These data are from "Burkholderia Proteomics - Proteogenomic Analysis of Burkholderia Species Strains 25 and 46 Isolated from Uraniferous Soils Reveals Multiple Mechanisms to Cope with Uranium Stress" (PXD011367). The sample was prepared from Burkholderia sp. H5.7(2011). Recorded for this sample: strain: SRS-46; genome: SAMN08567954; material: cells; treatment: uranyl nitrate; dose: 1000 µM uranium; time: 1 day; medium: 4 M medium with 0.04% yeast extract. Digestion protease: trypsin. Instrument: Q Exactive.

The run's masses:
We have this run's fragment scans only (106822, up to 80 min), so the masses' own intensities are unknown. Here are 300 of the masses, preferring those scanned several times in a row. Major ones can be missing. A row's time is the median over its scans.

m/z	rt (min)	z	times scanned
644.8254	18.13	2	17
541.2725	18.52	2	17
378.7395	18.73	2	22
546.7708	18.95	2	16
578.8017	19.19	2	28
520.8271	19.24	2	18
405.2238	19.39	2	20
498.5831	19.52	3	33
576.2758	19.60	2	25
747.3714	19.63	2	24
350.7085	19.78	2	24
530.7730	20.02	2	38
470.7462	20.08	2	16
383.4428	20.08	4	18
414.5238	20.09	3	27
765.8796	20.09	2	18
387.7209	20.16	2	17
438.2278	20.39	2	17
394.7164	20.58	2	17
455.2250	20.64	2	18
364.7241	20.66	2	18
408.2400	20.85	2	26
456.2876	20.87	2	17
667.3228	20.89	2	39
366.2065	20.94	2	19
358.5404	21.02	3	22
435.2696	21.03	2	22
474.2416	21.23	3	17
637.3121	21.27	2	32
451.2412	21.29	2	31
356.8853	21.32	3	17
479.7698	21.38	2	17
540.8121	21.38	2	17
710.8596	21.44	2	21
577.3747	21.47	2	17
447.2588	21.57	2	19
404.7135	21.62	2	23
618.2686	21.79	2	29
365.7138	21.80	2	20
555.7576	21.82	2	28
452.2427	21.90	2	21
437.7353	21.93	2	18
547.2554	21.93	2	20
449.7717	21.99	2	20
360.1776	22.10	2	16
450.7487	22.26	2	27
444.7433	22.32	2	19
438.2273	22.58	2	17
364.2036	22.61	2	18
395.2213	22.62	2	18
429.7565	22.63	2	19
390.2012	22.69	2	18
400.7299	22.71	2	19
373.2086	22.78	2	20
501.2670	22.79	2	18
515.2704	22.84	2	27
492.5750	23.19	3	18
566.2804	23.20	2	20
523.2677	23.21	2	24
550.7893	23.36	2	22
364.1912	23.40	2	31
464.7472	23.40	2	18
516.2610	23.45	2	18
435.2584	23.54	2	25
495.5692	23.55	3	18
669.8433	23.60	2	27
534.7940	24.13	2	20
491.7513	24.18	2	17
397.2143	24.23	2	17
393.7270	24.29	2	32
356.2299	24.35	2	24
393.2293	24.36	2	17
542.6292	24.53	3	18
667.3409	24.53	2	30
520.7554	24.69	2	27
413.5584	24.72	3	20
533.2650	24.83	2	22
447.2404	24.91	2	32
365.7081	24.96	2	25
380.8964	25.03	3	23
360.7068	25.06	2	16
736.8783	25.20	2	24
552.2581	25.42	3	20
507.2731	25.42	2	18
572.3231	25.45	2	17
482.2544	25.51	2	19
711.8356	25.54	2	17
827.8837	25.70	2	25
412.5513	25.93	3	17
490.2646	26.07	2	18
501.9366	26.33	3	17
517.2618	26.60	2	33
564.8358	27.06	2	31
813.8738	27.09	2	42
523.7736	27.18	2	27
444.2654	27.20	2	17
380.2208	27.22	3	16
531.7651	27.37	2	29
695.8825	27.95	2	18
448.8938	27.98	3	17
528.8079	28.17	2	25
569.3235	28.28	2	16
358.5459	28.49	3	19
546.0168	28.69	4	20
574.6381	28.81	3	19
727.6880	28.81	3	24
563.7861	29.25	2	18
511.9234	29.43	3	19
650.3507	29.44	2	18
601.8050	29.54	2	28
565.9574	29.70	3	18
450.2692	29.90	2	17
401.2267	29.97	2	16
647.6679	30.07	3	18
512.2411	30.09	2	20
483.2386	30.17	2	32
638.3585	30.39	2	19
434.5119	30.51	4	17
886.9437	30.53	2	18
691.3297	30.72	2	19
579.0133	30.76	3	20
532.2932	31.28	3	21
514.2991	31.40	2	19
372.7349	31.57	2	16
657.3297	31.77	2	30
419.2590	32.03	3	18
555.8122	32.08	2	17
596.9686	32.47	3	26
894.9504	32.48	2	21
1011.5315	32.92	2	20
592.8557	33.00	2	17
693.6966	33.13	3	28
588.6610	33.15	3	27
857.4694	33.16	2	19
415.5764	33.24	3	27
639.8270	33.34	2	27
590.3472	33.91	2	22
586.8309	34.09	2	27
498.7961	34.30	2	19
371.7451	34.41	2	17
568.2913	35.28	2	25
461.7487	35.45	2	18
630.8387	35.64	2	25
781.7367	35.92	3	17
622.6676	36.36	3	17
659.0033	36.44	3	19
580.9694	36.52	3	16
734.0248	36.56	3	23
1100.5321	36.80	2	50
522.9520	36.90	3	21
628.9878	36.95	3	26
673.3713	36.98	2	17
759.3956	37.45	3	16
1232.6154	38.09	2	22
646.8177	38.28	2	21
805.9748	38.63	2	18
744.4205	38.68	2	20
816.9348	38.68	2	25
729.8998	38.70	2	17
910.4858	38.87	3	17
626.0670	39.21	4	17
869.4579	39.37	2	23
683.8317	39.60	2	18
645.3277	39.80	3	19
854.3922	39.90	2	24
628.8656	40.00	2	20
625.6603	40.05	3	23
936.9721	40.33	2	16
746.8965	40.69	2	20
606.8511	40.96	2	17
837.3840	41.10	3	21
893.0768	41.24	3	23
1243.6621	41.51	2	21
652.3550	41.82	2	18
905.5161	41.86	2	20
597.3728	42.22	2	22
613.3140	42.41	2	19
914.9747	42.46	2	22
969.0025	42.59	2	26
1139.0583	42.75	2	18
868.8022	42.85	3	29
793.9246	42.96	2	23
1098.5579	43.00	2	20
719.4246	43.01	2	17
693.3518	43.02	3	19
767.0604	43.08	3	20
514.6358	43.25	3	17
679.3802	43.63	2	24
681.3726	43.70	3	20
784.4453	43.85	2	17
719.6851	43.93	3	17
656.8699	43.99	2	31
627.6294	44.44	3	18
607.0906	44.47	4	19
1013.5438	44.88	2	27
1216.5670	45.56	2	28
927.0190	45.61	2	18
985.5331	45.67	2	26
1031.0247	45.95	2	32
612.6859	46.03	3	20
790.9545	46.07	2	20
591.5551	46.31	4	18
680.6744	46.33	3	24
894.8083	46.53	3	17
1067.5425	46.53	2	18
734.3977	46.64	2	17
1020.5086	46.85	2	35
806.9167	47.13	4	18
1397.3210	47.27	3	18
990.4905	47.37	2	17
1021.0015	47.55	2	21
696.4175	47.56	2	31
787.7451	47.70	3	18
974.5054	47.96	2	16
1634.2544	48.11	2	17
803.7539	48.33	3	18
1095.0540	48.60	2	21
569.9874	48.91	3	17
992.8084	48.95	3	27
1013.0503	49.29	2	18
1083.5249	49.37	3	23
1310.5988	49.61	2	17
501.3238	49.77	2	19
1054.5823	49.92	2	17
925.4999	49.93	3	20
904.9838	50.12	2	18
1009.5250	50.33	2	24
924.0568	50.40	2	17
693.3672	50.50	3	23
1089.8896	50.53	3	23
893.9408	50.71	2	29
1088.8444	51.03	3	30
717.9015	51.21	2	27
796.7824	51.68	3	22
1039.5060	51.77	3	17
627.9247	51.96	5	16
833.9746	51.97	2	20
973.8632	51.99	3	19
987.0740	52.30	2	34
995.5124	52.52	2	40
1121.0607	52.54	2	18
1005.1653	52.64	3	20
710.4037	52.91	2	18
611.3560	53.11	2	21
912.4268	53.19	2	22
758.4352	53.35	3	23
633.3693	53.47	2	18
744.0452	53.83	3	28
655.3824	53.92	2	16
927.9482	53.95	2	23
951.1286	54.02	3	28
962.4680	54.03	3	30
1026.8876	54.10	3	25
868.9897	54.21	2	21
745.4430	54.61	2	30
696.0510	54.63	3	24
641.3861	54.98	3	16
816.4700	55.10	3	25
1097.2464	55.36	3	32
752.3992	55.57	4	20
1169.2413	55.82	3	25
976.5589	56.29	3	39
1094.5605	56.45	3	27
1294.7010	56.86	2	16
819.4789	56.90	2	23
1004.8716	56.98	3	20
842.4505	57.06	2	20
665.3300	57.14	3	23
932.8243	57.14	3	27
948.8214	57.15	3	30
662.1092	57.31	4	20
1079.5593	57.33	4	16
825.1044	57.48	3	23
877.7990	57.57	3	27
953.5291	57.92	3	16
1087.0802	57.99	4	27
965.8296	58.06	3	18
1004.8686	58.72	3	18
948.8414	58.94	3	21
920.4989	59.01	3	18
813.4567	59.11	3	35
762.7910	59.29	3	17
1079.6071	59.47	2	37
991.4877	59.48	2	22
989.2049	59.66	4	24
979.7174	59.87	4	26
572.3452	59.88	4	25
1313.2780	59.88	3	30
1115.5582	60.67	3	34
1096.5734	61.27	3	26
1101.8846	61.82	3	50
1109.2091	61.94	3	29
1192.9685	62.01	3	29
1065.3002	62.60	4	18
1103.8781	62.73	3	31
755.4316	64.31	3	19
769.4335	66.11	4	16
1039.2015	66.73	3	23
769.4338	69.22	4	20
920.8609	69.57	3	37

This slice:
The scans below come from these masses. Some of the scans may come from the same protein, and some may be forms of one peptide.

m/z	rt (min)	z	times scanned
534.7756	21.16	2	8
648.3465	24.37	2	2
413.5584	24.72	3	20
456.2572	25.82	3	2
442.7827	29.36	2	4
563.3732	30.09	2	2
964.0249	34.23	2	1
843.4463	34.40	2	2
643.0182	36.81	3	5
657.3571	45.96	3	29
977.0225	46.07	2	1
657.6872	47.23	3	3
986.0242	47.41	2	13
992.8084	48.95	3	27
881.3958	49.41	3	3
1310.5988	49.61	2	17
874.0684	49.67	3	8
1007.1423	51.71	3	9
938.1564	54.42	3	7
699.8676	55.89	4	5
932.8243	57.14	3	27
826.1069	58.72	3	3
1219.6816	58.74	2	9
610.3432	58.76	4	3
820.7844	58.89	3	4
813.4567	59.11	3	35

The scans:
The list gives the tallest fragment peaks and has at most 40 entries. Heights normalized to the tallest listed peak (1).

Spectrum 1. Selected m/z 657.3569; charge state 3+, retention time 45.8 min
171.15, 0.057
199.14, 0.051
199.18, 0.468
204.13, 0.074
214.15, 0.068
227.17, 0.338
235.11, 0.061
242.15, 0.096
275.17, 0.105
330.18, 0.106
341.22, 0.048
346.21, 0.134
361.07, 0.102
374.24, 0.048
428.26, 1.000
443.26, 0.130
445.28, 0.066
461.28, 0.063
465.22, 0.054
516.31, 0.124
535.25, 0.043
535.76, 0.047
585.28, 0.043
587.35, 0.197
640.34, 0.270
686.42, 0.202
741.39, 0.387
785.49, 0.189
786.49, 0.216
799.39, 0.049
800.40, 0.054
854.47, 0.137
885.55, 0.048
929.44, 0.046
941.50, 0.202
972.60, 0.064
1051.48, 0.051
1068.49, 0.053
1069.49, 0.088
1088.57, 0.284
First choice: QIVTNGGEEASVVVAAVAAGK (0.99)
Protein: Chaperonin GroEL (groEL, Q9ZFE0, Burkholderia cepacia)
Peak labels:
- 686.42: y8
- 587.35: y7
- 785.49: y9
- 346.21: y4
- 516.31: y6
- 275.17: y3
- 242.15: b2
- 204.13: y2
- 214.15: a2
- 445.28: y5
- 1068.49: b11-H2O
- 799.39: b8
- 341.22: b3

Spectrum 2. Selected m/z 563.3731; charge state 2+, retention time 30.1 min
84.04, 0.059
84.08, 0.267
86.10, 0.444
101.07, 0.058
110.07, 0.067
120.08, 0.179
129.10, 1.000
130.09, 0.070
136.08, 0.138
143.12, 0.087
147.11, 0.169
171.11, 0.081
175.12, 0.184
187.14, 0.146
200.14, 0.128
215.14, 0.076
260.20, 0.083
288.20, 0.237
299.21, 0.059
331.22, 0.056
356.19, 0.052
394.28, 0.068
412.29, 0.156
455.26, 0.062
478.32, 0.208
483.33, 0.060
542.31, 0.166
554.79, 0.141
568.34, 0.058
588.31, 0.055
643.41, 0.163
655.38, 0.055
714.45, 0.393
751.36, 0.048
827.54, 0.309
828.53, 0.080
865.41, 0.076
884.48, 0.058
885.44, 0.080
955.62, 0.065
First choice: VAKLAGGVAVIK (0.99)
Protein: Chaperonin GroEL (groEL, Q9ZFE0, Burkholderia cepacia)
Peak labels:
- 129.10: y1-H2O
- 86.10: immonium L/I
- 714.45: y8
- 827.54: y9
- 84.08: immonium K-NH3
- 478.32: y10++
- 147.11: y1
- 643.41: y7
- 412.29: b4
- 200.14: int(AK)
- 143.12: a2
- 260.20: y2
- 171.11: b2
- 130.09: y1-NH3
- 394.28: b4-H2O
- 955.62: y10
- 483.33: b5
- 299.21: b3

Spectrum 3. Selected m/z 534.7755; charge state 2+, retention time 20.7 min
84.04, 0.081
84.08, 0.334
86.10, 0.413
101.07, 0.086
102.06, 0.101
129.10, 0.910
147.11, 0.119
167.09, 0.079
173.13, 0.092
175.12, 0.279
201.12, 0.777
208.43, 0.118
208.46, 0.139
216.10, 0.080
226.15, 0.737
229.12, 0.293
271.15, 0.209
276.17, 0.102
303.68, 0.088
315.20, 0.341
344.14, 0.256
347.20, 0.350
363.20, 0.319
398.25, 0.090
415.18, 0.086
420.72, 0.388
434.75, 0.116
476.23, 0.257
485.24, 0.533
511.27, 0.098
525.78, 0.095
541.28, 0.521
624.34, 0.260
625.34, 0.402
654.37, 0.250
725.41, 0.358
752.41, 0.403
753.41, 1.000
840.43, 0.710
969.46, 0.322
First choice: VEDALH[Carbamidomethyl]ATR (0.90)
Protein: Chaperonin GroEL (groEL, Q9ZFE0, Burkholderia cepacia)
Peak labels:
- 201.12: a2
- 840.43: y7
- 485.24: y8++
- 541.28: y4
- 86.10: immonium L/I
- 420.72: y7++
- 725.41: y6
- 347.20: y3
- 969.46: y8
- 363.20: y6++
- 229.12: b2
- 175.12: y1
- 476.23: y8-H2O++
- 344.14: b3
- 654.37: y5
- 271.15: y4++
- 276.17: y2
- 102.06: immonium E
- 415.18: b4
- 84.04: immonium E-H2O

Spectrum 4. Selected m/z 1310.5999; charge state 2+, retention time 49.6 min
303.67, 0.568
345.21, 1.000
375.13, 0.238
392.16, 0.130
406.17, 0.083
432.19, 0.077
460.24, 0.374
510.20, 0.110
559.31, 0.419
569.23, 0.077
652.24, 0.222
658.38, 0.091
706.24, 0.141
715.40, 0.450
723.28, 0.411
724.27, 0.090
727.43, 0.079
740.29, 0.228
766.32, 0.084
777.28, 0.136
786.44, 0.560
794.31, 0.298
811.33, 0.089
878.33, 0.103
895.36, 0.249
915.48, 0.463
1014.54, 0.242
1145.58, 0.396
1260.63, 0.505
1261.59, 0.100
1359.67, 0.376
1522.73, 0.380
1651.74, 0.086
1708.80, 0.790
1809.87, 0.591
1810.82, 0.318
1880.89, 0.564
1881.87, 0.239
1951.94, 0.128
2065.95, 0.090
First choice: GNYGYNAATGEYVDMVEAGVVDPTK (0.99)
Protein: Chaperonin GroEL (groEL, Q9ZFE0, Burkholderia cepacia)
Peak labels:
- 345.21: y3
- 1708.80: y16
- 1809.87: y17
- 1880.89: y18
- 786.44: y8
- 1260.63: y12
- 915.48: y9
- 715.40: y7
- 559.31: y5
- 723.28: b7-NH3
- 1145.58: y11
- 1522.73: y14
- 1359.67: y13
- 460.24: y4
- 794.31: b8-NH3
- 895.36: b9-NH3
- 1014.54: y10
- 375.13: b4-NH3
- 740.29: b7
- 652.24: b6-NH3
- 392.16: b4
- 1951.94: y19
- 658.38: y6
- 2065.95: y20
- 811.33: b8
- 406.17: int(GYNA)

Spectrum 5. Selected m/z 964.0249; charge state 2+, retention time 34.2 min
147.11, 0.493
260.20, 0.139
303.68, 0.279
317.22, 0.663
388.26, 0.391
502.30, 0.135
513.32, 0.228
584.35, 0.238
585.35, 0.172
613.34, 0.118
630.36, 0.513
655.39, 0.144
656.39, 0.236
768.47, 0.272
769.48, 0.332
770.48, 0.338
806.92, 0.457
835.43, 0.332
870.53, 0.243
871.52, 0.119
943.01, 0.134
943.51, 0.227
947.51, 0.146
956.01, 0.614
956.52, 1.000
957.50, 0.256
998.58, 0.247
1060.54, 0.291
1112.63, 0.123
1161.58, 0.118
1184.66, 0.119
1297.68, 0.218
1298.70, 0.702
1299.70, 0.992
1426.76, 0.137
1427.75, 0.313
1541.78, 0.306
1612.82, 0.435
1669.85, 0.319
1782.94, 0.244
First choice: none found

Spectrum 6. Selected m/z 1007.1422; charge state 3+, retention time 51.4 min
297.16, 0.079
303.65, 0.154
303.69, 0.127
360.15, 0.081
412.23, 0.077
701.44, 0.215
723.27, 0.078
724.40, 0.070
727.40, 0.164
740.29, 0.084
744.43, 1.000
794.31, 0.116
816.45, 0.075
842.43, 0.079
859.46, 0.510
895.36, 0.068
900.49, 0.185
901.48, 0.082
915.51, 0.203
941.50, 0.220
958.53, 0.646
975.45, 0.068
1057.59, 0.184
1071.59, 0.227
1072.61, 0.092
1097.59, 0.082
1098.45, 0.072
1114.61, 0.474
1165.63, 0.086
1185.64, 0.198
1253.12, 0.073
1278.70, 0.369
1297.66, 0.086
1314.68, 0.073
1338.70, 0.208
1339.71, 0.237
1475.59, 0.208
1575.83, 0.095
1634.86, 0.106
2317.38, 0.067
First choice: GNYGYNAATGEYVDMVEAGVVDPTK[Carbamyl]VTR (0.40); else anything else (0.60)
Protein: Chaperonin GroEL (groEL, Q9ZFE0, Burkholderia cepacia), if the peptide is right
Peak labels:
- 744.43: y6
- 958.53: y8
- 859.46: y7
- 1114.61: y10
- 941.50: y8-NH3
- 1475.59: b14
- 1185.64: y11
- 1057.59: y9
- 727.40: y6-NH3
- 794.31: b8-NH3
- 1297.66: y12-NH3
- 740.29: b7
- 1097.59: y10-NH3
- 360.15: int(MVE)
- 842.43: y7-NH3
- 723.27: b7-NH3
- 1314.68: y12
- 1098.45: b11
- 895.36: b9-NH3

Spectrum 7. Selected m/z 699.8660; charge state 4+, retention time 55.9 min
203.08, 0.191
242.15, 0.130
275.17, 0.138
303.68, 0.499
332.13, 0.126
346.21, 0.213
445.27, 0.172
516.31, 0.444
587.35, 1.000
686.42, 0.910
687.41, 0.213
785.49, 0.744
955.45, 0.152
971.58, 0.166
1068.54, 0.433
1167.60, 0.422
Against scan 1, the neutral mass is about 826.39 Da heavier. The peaks in common include that scan's y3, y4, y5, y6, y7, y8 and y9. Moved by the same mass: that scan's b2 to 1068.54 (b9 here), b3 to 1167.60 (b10 here).
First choice: AMEEPLRQIVTNGGEEASVVVAAVAAGK (0.90)
Protein: Chaperonin GroEL (groEL, Q9ZFE0, Burkholderia cepacia)
Peak labels:
- 587.35: y7
- 686.42: y8
- 785.49: y9
- 516.31: y6
- 1068.54: b9
- 1167.60: b10
- 346.21: y4
- 203.08: b2
- 445.27: y5
- 971.58: y11
- 955.45: b8
- 275.17: y3
- 242.15: int(QI)
- 332.13: b3

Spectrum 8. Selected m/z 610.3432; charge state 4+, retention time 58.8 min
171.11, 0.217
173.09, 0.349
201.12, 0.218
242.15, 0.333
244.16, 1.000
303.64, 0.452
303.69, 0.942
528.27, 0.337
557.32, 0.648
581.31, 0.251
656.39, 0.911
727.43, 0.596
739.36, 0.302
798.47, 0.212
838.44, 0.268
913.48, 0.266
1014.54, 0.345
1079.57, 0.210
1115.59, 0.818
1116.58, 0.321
First choice: TALQNAASVAGLLLTTDAAVAELPK (0.90)
Protein: Chaperonin GroEL (groEL, Q9ZFE0, Burkholderia cepacia)
Peak labels:
- 244.16: y2
- 656.39: y6
- 1115.59: y11
- 557.32: y5
- 727.43: y7
- 173.09: b2
- 1014.54: y10
- 528.27: b5
- 242.15: int(LQ)
- 739.36: b8-H2O
- 838.44: b9-H2O
- 913.48: y9
- 581.31: b6-H2O
- 171.11: int(VA)
- 798.47: y8
- 1079.57: b12-H2O

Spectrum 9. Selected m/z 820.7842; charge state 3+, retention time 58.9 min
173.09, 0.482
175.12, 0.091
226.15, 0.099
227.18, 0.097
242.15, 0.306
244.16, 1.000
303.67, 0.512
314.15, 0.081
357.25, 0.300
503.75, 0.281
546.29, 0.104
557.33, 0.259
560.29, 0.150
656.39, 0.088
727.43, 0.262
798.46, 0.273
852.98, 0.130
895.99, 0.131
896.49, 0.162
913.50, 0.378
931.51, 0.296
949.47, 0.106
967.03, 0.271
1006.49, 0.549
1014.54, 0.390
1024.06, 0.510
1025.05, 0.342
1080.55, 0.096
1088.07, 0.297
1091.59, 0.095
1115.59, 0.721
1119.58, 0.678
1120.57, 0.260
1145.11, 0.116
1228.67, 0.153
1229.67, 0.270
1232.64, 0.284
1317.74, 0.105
First choice: not identified

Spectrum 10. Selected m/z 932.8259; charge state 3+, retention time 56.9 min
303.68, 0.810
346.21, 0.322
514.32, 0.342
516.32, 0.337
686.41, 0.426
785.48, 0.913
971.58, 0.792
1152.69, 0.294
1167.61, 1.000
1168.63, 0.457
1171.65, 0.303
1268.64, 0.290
The same neutral mass as scan 7, at another charge. The peaks in common include that scan's b10, y4, y6, y8, y9 and y11.
First choice: AMEEPLRQIVTNGGEEASVVVAAVAAGK (0.90)
Protein: Chaperonin GroEL (groEL, Q9ZFE0, Burkholderia cepacia)
Peak labels:
- 1167.61: b10
- 785.48: y9
- 971.58: y11
- 1168.63: y24++
- 686.41: y8
- 516.32: y6
- 346.21: y4
- 1171.65: y13
- 1268.64: b11

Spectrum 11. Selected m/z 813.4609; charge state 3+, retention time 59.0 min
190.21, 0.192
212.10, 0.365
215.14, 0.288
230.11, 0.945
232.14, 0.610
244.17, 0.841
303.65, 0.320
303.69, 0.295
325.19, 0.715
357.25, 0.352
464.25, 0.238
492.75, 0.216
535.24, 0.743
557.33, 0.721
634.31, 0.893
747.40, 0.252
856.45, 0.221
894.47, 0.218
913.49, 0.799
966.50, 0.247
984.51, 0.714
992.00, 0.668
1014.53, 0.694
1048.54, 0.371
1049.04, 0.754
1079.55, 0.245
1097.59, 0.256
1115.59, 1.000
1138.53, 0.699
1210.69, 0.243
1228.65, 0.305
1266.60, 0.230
The same neutral mass as scan 8, in a different charge state and at about the same time. Shared peaks include that scan's y2, y5, y9, y10 and y11.
First choice: TALQNAASVAGLLLTTDAAVAELPK (0.90)
Protein: Chaperonin GroEL (groEL, Q9ZFE0, Burkholderia cepacia)
Peak labels:
- 1115.59: y11
- 230.11: int(AAS)
- 244.17: y2
- 913.49: y9
- 557.33: y5
- 984.51: b11
- 1014.53: y10
- 212.10: int(AAS-H2O)
- 357.25: y3
- 1228.65: y12
- 215.14: int(LT)
- 1097.59: b12
- 966.50: b11-H2O
- 1210.69: b13
- 856.45: b9

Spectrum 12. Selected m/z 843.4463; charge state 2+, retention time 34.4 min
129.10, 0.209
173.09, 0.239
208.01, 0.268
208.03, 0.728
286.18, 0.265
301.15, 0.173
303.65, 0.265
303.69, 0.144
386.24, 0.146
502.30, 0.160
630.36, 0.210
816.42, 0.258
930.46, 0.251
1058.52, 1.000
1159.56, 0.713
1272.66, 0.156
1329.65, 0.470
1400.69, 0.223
First choice: TAIAGLTGANADQNAGIK (0.99)
Protein: Chaperonin GroEL (groEL, Q9ZFE0, Burkholderia cepacia)
Peak labels:
- 1058.52: y11
- 1159.56: y12
- 1329.65: y14
- 286.18: b3
- 816.42: y8
- 930.46: y9
- 173.09: b2
- 1400.69: y15
- 630.36: y6
- 129.10: y1-H2O
- 502.30: y5
- 1272.66: y13

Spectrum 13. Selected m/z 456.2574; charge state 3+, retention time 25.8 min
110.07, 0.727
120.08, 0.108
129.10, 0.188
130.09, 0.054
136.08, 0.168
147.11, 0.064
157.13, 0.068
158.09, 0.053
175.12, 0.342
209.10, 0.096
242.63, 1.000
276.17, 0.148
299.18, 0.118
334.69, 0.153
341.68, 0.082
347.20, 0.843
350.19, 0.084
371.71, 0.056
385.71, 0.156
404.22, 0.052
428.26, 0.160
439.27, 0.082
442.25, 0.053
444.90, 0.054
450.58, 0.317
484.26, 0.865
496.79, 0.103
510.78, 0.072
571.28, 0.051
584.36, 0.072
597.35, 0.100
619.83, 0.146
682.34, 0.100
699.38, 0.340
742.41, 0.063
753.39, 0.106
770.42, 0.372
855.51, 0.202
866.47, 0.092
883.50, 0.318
Against scan 3, the neutral mass is about 298.21 Da heavier. Shared peaks include scan 3's y1, y2 and y3.
First choice: KARVEDALHATR (0.99)
Protein: Chaperonin GroEL (groEL, Q9ZFE0, Burkholderia cepacia)
Peak labels:
- 242.63: y4++
- 484.26: y4
- 347.20: y3
- 110.07: immonium H
- 770.42: b7
- 175.12: y1
- 699.38: b6
- 883.50: b8
- 450.58: prec-NH3+++
- 855.51: a8
- 385.71: b7++
- 334.69: y6++
- 276.17: y2
- 619.83: y11++
- 299.18: y5++
- 753.39: b7-NH3
- 597.35: y5
- 682.34: b6-NH3
- 209.10: int(HA)
- 866.47: b8-NH3
- 350.19: b6++
- 341.68: b6-NH3++
- 584.36: b5
- 510.78: b9++
- 158.09: y1-NH3
- 442.25: b8++

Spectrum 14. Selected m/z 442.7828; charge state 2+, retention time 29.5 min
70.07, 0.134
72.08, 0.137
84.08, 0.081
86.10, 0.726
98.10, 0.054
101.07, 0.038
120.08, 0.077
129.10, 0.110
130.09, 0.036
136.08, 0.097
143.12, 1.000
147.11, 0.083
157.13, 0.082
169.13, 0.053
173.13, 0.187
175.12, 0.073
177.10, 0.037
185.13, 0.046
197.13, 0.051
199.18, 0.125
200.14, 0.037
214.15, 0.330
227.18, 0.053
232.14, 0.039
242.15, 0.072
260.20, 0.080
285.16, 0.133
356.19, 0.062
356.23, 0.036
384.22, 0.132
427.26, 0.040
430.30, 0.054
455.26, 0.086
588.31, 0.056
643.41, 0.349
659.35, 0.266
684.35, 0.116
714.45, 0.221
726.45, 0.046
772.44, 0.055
Against scan 2, this peptide measures about 241.18 Da lighter. Shared peaks include scan 2's y1, y2, y7 and y8. Moved by the same mass: that scan's b5 to 242.15 (b2 here).
First choice: [Carbamidomethyl]-LAGGVAVIK (0.75); else anything else (0.25)
Protein: Chaperonin GroEL (groEL, Q9ZFE0, Burkholderia cepacia), if the peptide is right
Peak labels:
- 143.12: a1
- 86.10: immonium L/I
- 643.41: y7
- 214.15: a2
- 714.45: y8
- 72.08: immonium V
- 285.16: int(AGGV)
- 129.10: y1-H2O
- 455.26: b5
- 147.11: y1
- 84.08: immonium K-NH3
- 260.20: y2
- 242.15: b2
- 430.30: y4
- 427.26: a5
- 130.09: y1-NH3

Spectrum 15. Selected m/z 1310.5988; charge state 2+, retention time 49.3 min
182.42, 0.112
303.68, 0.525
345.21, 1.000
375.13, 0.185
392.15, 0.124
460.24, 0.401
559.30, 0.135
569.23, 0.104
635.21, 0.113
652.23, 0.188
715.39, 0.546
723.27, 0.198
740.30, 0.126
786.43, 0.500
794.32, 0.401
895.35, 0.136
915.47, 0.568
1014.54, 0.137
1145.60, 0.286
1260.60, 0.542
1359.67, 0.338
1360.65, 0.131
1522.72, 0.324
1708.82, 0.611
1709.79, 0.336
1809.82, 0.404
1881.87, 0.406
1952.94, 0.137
The same precursor as scan 4 and at about the same time. Recurring here: scan 4's y8, y9, y10, y11, y12, y13, y14 and y16.
First choice: GNYGYNAATGEYVDMVEAGVVDPTK (0.99)
Protein: Chaperonin GroEL (groEL, Q9ZFE0, Burkholderia cepacia)
Peak labels:
- 345.21: y3
- 1708.82: y16
- 915.47: y9
- 715.39: y7
- 1260.60: y12
- 786.43: y8
- 1809.82: y17
- 794.32: b8-NH3
- 460.24: y4
- 1359.67: y13
- 1522.72: y14
- 1145.60: y11
- 723.27: b7-NH3
- 652.23: b6-NH3
- 375.13: b4-NH3
- 1014.54: y10
- 895.35: b9-NH3
- 559.30: y5
- 740.30: b7
- 392.15: b4

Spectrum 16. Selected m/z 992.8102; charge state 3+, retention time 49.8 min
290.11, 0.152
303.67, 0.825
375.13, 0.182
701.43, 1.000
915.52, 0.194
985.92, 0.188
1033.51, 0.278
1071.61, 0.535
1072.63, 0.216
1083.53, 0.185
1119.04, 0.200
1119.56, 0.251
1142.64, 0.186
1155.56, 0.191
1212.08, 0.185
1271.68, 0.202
Compared with scan 4, the neutral mass is about 356.22 Da heavier. Moved by the same mass: that scan's y3 to 701.43 (y6 here), y5 to 915.52 (y8 here), y7 to 1071.61 (y10 here), y8 to 1142.64 (y11 here), y9 to 1271.68 (y12 here).
First choice: GNYGYNAATGEYVDMVEAGVVDPTKVTR (0.90)
Protein: Chaperonin GroEL (groEL, Q9ZFE0, Burkholderia cepacia)
Peak labels:
- 701.43: y6
- 1071.61: y10
- 1271.68: y12
- 1119.04: y21++
- 915.52: y8
- 1142.64: y11
- 1083.53: y20++
- 375.13: b4-NH3

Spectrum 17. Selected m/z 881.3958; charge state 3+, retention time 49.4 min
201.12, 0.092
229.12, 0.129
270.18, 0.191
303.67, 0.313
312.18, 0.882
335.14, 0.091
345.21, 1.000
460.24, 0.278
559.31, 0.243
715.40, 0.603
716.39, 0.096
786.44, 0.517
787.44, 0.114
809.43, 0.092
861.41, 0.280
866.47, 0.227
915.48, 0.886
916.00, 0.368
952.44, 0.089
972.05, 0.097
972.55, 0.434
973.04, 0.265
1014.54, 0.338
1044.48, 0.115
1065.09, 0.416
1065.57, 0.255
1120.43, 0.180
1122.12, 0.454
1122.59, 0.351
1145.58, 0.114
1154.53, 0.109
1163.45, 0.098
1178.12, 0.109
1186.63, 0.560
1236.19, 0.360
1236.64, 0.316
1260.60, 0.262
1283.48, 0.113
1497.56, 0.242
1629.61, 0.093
Relative to scan 4, the neutral mass is about 21.98 Da heavier. Shared peaks include scan 4's y4, y5, y7, y8, y9, y10, y11 and y12.
First choice: GNYGYNAATGEYVDMVEAGVVDPTK, carrying a sodium ion in place of a proton (+21.982 Da) at an undetermined site (0.90)
Protein: Chaperonin GroEL (groEL, Q9ZFE0, Burkholderia cepacia)
Peak labels:
- 345.21: y3
- 915.48: y9
- 715.40: y7
- 786.44: y8
- 1014.54: y10
- 460.24: y4
- 1260.60: y12
- 559.31: y5
- 1120.43: b11
- 229.12: int(VE)
- 1044.48: y20++
- 1145.58: y11
- 1283.48: b12
- 1154.53: y22++
- 201.12: int(VE-CO)
- 335.14: b3

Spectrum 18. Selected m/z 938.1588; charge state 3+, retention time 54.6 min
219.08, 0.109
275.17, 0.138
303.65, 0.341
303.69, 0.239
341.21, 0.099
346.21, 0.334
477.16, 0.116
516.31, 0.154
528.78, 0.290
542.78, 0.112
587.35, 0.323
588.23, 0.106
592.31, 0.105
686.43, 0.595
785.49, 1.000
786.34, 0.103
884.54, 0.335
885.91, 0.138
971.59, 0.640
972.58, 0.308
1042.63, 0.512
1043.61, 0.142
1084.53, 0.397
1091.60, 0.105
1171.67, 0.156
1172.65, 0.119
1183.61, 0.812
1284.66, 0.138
Relative to scan 10, this peptide measures about 16.00 Da heavier. The peaks in common include that scan's y4, y6, y9, y11 and y13. Shifted by that mass: scan 10's b10 to 1183.61, b11 to 1284.66.
First choice: AM[Oxidation]EEPLRQIVTNGGEEASVVVAAVAAGK (0.99)
Protein: Chaperonin GroEL (groEL, Q9ZFE0, Burkholderia cepacia)
Peak labels:
- 785.49: y9
- 1183.61: b10
- 971.59: y11
- 686.43: y8
- 1042.63: y12
- 1084.53: b9
- 884.54: y10
- 346.21: y4
- 587.35: y7
- 1171.67: y13
- 516.31: y6
- 1284.66: b11
- 275.17: y3
- 885.91: b16++
- 477.16: b4
- 542.78: b9++
- 219.08: b2
- 592.31: b10++
- 341.21: int(QIV)

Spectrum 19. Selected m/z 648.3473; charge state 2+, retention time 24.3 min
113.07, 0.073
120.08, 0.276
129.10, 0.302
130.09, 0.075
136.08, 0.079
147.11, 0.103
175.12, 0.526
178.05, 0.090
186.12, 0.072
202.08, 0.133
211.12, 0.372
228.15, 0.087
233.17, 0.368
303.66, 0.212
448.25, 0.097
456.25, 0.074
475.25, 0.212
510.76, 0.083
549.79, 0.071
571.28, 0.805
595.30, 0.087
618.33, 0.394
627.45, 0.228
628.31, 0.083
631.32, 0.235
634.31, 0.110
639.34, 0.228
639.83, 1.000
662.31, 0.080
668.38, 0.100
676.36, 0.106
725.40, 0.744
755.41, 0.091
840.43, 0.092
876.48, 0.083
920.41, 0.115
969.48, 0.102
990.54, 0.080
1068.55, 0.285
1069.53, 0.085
Against scan 3, the neutral mass is about 227.14 Da heavier. Shared peaks include that scan's y1, y6, y7 and y8. Moved by the same mass: that scan's b2 to 456.25 (b4 here), b3 to 571.28 (b5 here).
First choice: ARVEDALH[Carbamidomethyl]ATR (0.90)
Protein: Chaperonin GroEL (groEL, Q9ZFE0, Burkholderia cepacia)
Peak labels:
- 639.83: prec-NH3++
- 571.28: b5
- 725.40: y6
- 175.12: y1
- 211.12: b2-NH3
- 1068.55: y9
- 639.34: prec-H2O++
- 475.25: b8++
- 969.48: y8
- 840.43: y7
- 755.41: b7
- 228.15: b2
- 510.76: b9++
- 456.25: b4

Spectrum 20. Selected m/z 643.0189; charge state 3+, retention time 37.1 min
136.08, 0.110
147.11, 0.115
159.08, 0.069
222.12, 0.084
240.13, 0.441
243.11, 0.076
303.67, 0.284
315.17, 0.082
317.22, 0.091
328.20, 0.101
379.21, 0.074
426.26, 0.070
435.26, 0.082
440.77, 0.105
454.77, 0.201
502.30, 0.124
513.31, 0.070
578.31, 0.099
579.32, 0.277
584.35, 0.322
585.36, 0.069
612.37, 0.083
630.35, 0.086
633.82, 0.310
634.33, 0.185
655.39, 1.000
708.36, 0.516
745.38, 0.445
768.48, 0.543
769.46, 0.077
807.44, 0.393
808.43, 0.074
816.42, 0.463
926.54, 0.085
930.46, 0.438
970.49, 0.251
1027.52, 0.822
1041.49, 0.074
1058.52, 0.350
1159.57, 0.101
First choice: unidentified

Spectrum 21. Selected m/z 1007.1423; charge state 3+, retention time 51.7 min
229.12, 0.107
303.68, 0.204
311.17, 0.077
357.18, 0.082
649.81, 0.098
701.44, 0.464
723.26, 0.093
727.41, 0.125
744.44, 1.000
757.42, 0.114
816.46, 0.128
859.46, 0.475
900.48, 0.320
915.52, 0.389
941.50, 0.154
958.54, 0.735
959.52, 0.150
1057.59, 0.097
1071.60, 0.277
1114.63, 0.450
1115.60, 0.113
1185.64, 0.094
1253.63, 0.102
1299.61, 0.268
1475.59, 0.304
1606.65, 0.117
First choice: GNYGYNAATGEYVDMVEAGVVDPTK[Carbamyl]VTR (0.40); else anything else (0.60)
Protein: Chaperonin GroEL (groEL, Q9ZFE0, Burkholderia cepacia), if the peptide is right
Peak labels:
- 744.44: y6
- 958.54: y8
- 859.46: y7
- 1114.63: y10
- 1475.59: b14
- 941.50: y8-NH3
- 727.41: y6-NH3
- 1606.65: b15
- 229.12: int(VE)
- 1057.59: y9
- 1185.64: y11
- 723.26: b7-NH3
- 357.18: int(VEAG)

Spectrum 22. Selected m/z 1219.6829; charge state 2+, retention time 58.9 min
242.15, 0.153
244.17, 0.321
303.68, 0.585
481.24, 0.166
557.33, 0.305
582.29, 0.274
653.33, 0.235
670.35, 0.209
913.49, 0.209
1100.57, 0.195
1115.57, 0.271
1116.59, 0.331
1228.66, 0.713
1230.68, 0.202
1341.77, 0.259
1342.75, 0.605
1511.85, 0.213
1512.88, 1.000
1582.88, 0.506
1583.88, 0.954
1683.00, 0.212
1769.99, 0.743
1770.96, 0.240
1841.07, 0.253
The same neutral mass as scan 8, in a different charge state and at about the same time. Recurring here: scan 8's y2, y5, y9 and y11.
First choice: TALQNAASVAGLLLTTDAAVAELPK (0.90)
Protein: Chaperonin GroEL (groEL, Q9ZFE0, Burkholderia cepacia)
Peak labels:
- 1583.88: y16 iso1
- 1228.66: y12
- 1582.88: y16
- 244.17: y2
- 557.33: y5
- 582.29: b6-NH3
- 1115.57: y11
- 1341.77: y13
- 653.33: b7-NH3
- 1511.85: y15
- 670.35: b7
- 913.49: y9

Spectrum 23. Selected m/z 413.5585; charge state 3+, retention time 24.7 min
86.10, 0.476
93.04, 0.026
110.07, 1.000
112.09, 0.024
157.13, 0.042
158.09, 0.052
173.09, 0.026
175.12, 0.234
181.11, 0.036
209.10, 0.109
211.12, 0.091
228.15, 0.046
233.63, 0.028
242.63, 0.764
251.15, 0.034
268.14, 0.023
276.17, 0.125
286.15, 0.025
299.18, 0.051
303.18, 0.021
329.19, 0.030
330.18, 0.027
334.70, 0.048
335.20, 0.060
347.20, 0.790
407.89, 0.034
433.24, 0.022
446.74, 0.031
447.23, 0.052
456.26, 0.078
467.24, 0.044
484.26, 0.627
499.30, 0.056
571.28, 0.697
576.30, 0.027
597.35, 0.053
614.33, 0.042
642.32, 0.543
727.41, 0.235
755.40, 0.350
Compared with scan 19, the neutral mass is about 57.03 Da lighter. The peaks in common include scan 19's b2, b4, b5, b7 and y1. Shifted by that mass, divided by the ion's charge: that scan's b8++ to 446.74.
First choice: ARVEDALHATR (0.99)
Protein: Chaperonin GroEL (groEL, Q9ZFE0, Burkholderia cepacia)
Peak labels:
- 110.07: immonium H
- 347.20: y3
- 242.63: y4++
- 571.28: b5
- 484.26: y4
- 642.32: b6
- 86.10: immonium L/I
- 755.40: b7
- 727.41: a7
- 175.12: y1
- 276.17: y2
- 209.10: int(HA)
- 211.12: b2-NH3
- 456.26: b4
- 597.35: y5
- 158.09: y1-NH3
- 299.18: y5++
- 334.70: y6++
- 228.15: b2
- 467.24: y4-NH3
- 614.33: a6
- 181.11: int(HA-CO)
- 251.15: int(LH)
- 446.74: b8++
- 329.19: y3-H2O
- 233.63: y4-H2O++
- 330.18: y3-NH3
- 173.09: int(AT)
- 286.15: b5++
- 112.09: immonium R-NH3

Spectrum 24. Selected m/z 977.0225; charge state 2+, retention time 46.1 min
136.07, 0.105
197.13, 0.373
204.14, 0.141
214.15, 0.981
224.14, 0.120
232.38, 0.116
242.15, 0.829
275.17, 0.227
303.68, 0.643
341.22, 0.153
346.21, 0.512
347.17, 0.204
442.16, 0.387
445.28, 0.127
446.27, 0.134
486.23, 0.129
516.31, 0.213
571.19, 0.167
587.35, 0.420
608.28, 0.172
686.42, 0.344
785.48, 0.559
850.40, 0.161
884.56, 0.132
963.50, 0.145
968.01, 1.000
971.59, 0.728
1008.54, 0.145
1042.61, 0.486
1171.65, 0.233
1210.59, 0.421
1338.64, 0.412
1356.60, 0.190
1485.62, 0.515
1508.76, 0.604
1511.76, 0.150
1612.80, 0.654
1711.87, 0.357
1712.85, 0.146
Against scan 1, this peptide measures about 17.02 Da lighter. The peaks in common include that scan's y2, y3, y4, y5, y6, y7, y8 and y9.
First choice: [Gln->pyro-Glu]-QIVTNGGEEASVVVAAVAAGK (0.99)
Protein: Chaperonin GroEL (groEL, Q9ZFE0, Burkholderia cepacia)
Peak labels:
- 968.01: prec-H2O++
- 242.15: int(VAA)
- 971.59: y11
- 1612.80: y18-NH3
- 1508.76: b16
- 785.48: y9
- 346.21: y4
- 1042.61: y12
- 587.35: y7
- 197.13: a2
- 1711.87: y19-NH3
- 686.42: y8
- 1171.65: y13
- 275.17: y3
- 516.31: y6
- 341.22: int(VVAA)
- 1511.76: y17-NH3
- 204.14: y2
- 884.56: y10
- 445.28: y5

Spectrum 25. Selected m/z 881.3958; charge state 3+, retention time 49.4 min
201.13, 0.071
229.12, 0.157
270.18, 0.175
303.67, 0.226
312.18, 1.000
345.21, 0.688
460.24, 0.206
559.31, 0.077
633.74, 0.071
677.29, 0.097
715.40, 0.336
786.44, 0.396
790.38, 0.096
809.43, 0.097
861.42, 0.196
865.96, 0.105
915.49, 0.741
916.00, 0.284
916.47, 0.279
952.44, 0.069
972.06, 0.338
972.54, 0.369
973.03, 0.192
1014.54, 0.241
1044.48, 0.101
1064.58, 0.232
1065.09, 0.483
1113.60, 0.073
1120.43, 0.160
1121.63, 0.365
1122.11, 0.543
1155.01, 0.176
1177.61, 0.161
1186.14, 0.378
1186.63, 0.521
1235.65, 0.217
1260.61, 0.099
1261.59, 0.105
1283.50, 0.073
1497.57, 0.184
The same precursor as scan 17 and at about the same time. The peaks in common include scan 17's y4, y5, y7, y8, y9, y10, y12 and y20++.
First choice: GNYGYNAATGEYVDMVEAGVVDPTK with a sodium ion in place of a proton (+21.982 Da) (unlocalised) (0.90)
Protein: Chaperonin GroEL (groEL, Q9ZFE0, Burkholderia cepacia)
Peak labels:
- 915.49: y9
- 345.21: y3
- 786.44: y8
- 715.40: y7
- 1014.54: y10
- 460.24: y4
- 1497.57: b14
- 1120.43: b11
- 1044.48: y20++
- 1260.61: y12
- 559.31: y5
- 1283.50: b12

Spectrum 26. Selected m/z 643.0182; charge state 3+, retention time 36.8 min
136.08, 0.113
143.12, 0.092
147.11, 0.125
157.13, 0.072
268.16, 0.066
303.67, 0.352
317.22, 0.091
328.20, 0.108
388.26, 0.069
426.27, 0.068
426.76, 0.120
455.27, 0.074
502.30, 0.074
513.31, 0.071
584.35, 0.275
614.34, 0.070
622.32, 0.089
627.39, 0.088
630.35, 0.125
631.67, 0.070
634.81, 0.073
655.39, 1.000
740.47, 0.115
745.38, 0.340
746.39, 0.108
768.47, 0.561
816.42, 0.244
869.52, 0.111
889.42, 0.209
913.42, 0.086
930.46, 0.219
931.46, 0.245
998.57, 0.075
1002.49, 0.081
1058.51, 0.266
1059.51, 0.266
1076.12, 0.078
First choice: no peptide assigned

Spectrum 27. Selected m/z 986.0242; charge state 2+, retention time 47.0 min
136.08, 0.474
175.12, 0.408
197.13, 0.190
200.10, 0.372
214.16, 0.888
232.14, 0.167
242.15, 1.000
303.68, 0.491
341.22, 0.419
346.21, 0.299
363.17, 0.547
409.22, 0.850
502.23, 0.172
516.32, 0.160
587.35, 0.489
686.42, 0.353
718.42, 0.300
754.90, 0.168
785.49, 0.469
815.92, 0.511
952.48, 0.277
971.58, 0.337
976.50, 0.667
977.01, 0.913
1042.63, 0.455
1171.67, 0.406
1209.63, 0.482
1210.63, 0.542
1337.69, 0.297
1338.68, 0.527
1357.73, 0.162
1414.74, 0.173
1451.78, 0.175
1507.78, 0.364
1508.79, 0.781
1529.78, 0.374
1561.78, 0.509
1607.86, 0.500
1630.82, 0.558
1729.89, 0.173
Against scan 1, this peptide measures about 0.98 Da heavier. The peaks in common include that scan's b2, b3, y4, y6, y7, y8 and y9.
First choice: QIVTN[Deamidated]GGEEASVVVAAVAAGK (0.99)
Protein: Chaperonin GroEL (groEL, Q9ZFE0, Burkholderia cepacia)
Peak labels:
- 242.15: b2
- 214.16: a2
- 1630.82: y18
- 815.92: y18++
- 587.35: y7
- 785.49: y9
- 1042.63: y12
- 341.22: b3
- 1171.67: y13
- 1529.78: y17
- 200.10: int(AAG)
- 686.42: y8
- 971.58: y11
- 346.21: y4
- 1729.89: y19
- 1357.73: y15
- 516.32: y6

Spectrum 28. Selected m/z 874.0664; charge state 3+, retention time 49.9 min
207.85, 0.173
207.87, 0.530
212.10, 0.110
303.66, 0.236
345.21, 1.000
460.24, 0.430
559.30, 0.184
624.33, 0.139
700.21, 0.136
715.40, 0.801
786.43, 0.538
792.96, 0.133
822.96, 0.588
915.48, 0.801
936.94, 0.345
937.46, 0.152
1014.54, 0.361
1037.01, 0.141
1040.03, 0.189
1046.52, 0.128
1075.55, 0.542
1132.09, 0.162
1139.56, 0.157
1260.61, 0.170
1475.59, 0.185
Same neutral mass as scan 15, in a different charge state. The peaks in common include that scan's y3, y4, y7, y8, y9, y10 and y12.
First choice: GNYGYNAATGEYVDMVEAGVVDPTK (0.90)
Protein: Chaperonin GroEL (groEL, Q9ZFE0, Burkholderia cepacia)
Peak labels:
- 345.21: y3
- 715.40: y7
- 915.48: y9
- 786.43: y8
- 460.24: y4
- 1014.54: y10
- 1475.59: b14
- 1260.61: y12

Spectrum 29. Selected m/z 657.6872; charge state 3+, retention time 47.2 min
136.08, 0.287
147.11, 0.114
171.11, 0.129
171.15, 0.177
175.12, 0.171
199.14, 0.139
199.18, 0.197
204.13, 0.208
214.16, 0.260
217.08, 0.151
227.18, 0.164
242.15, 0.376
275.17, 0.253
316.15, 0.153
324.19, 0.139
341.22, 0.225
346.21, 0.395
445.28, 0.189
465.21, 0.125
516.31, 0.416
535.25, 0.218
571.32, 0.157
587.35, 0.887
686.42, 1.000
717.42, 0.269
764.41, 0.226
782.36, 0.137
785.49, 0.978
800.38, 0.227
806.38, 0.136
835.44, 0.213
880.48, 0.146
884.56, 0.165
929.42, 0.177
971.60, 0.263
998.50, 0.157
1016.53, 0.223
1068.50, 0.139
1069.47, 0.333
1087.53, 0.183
Same neutral mass as scan 27, at another charge and at about the same time. Recurring here: that scan's b2, b3, y4, y6, y7, y8 and y9.
First choice: QIVTN[Deamidated]GGEEASVVVAAVAAGK (0.90)
Protein: Chaperonin GroEL (groEL, Q9ZFE0, Burkholderia cepacia)
Peak labels:
- 686.42: y8
- 785.49: y9
- 587.35: y7
- 516.31: y6
- 346.21: y4
- 242.15: b2
- 1069.47: b11-H2O
- 214.16: a2
- 275.17: y3
- 800.38: b8
- 341.22: b3
- 204.13: y2
- 445.28: y5
- 171.15: int(VV-CO)
- 929.42: b9
- 884.56: y10
- 316.15: int(VTN[Deamidated])
- 217.08: int(TN[Deamidated])
- 324.19: b3-NH3
- 199.14: int(VV)
- 782.36: b8-H2O
- 171.11: int(VA)
- 147.11: y1

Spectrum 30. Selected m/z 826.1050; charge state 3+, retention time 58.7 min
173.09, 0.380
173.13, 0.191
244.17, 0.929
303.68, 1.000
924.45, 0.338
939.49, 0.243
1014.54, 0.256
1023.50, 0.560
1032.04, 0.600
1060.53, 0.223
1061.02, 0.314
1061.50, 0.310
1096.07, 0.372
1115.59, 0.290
First choice: not identified

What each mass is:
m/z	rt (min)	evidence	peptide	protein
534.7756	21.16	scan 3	VEDALH[Carbamidomethyl]ATR	groEL
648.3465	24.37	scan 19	ARVEDALH[Carbamidomethyl]ATR	groEL
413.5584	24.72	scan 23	ARVEDALHATR	groEL
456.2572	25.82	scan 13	KARVEDALHATR	groEL
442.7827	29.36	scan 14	[Carbamidomethyl]-LAGGVAVIK (uncertain)	groEL, if the peptide is right
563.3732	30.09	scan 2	VAKLAGGVAVIK	groEL
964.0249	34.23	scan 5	unassigned	-
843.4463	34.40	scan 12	TAIAGLTGANADQNAGIK	groEL
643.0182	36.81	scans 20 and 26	unassigned	-
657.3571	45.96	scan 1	QIVTNGGEEASVVVAAVAAGK	groEL
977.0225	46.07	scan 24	[Gln->pyro-Glu]-QIVTNGGEEASVVVAAVAAGK	groEL
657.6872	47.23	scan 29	QIVTN[Deamidated]GGEEASVVVAAVAAGK	groEL
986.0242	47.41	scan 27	QIVTN[Deamidated]GGEEASVVVAAVAAGK	groEL
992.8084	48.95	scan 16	GNYGYNAATGEYVDMVEAGVVDPTKVTR	groEL
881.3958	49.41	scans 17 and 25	GNYGYNAATGEYVDMVEAGVVDPTK with a sodium ion in place of a proton (+21.982 Da) (unlocalised)	groEL
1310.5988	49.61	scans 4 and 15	GNYGYNAATGEYVDMVEAGVVDPTK	groEL
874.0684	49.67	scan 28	GNYGYNAATGEYVDMVEAGVVDPTK	groEL
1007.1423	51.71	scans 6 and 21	GNYGYNAATGEYVDMVEAGVVDPTK[Carbamyl]VTR (only a guess)	groEL, if the peptide is right
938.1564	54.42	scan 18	AM[Oxidation]EEPLRQIVTNGGEEASVVVAAVAAGK	groEL
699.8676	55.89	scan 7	AMEEPLRQIVTNGGEEASVVVAAVAAGK	groEL
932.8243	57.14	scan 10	AMEEPLRQIVTNGGEEASVVVAAVAAGK	groEL
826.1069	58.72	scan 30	unassigned	-
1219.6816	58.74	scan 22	TALQNAASVAGLLLTTDAAVAELPK	groEL
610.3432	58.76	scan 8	TALQNAASVAGLLLTTDAAVAELPK	groEL
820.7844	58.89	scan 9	unassigned	-
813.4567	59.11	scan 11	TALQNAASVAGLLLTTDAAVAELPK	groEL

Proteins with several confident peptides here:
- Scans 1, 2, 3, 4, 7, 8, 10, 11, 12, 13, 15, 16, 17, 18, 19, 22, 23, 24, 25, 27, 28 and 29: 10 peptides of Chaperonin GroEL (groEL, Q9ZFE0, Burkholderia cepacia). These scans cover residues 369-380, 393-404, 424-441 and 446-526 of its 546 residues. Scans 6, 14 and 21 may belong here too.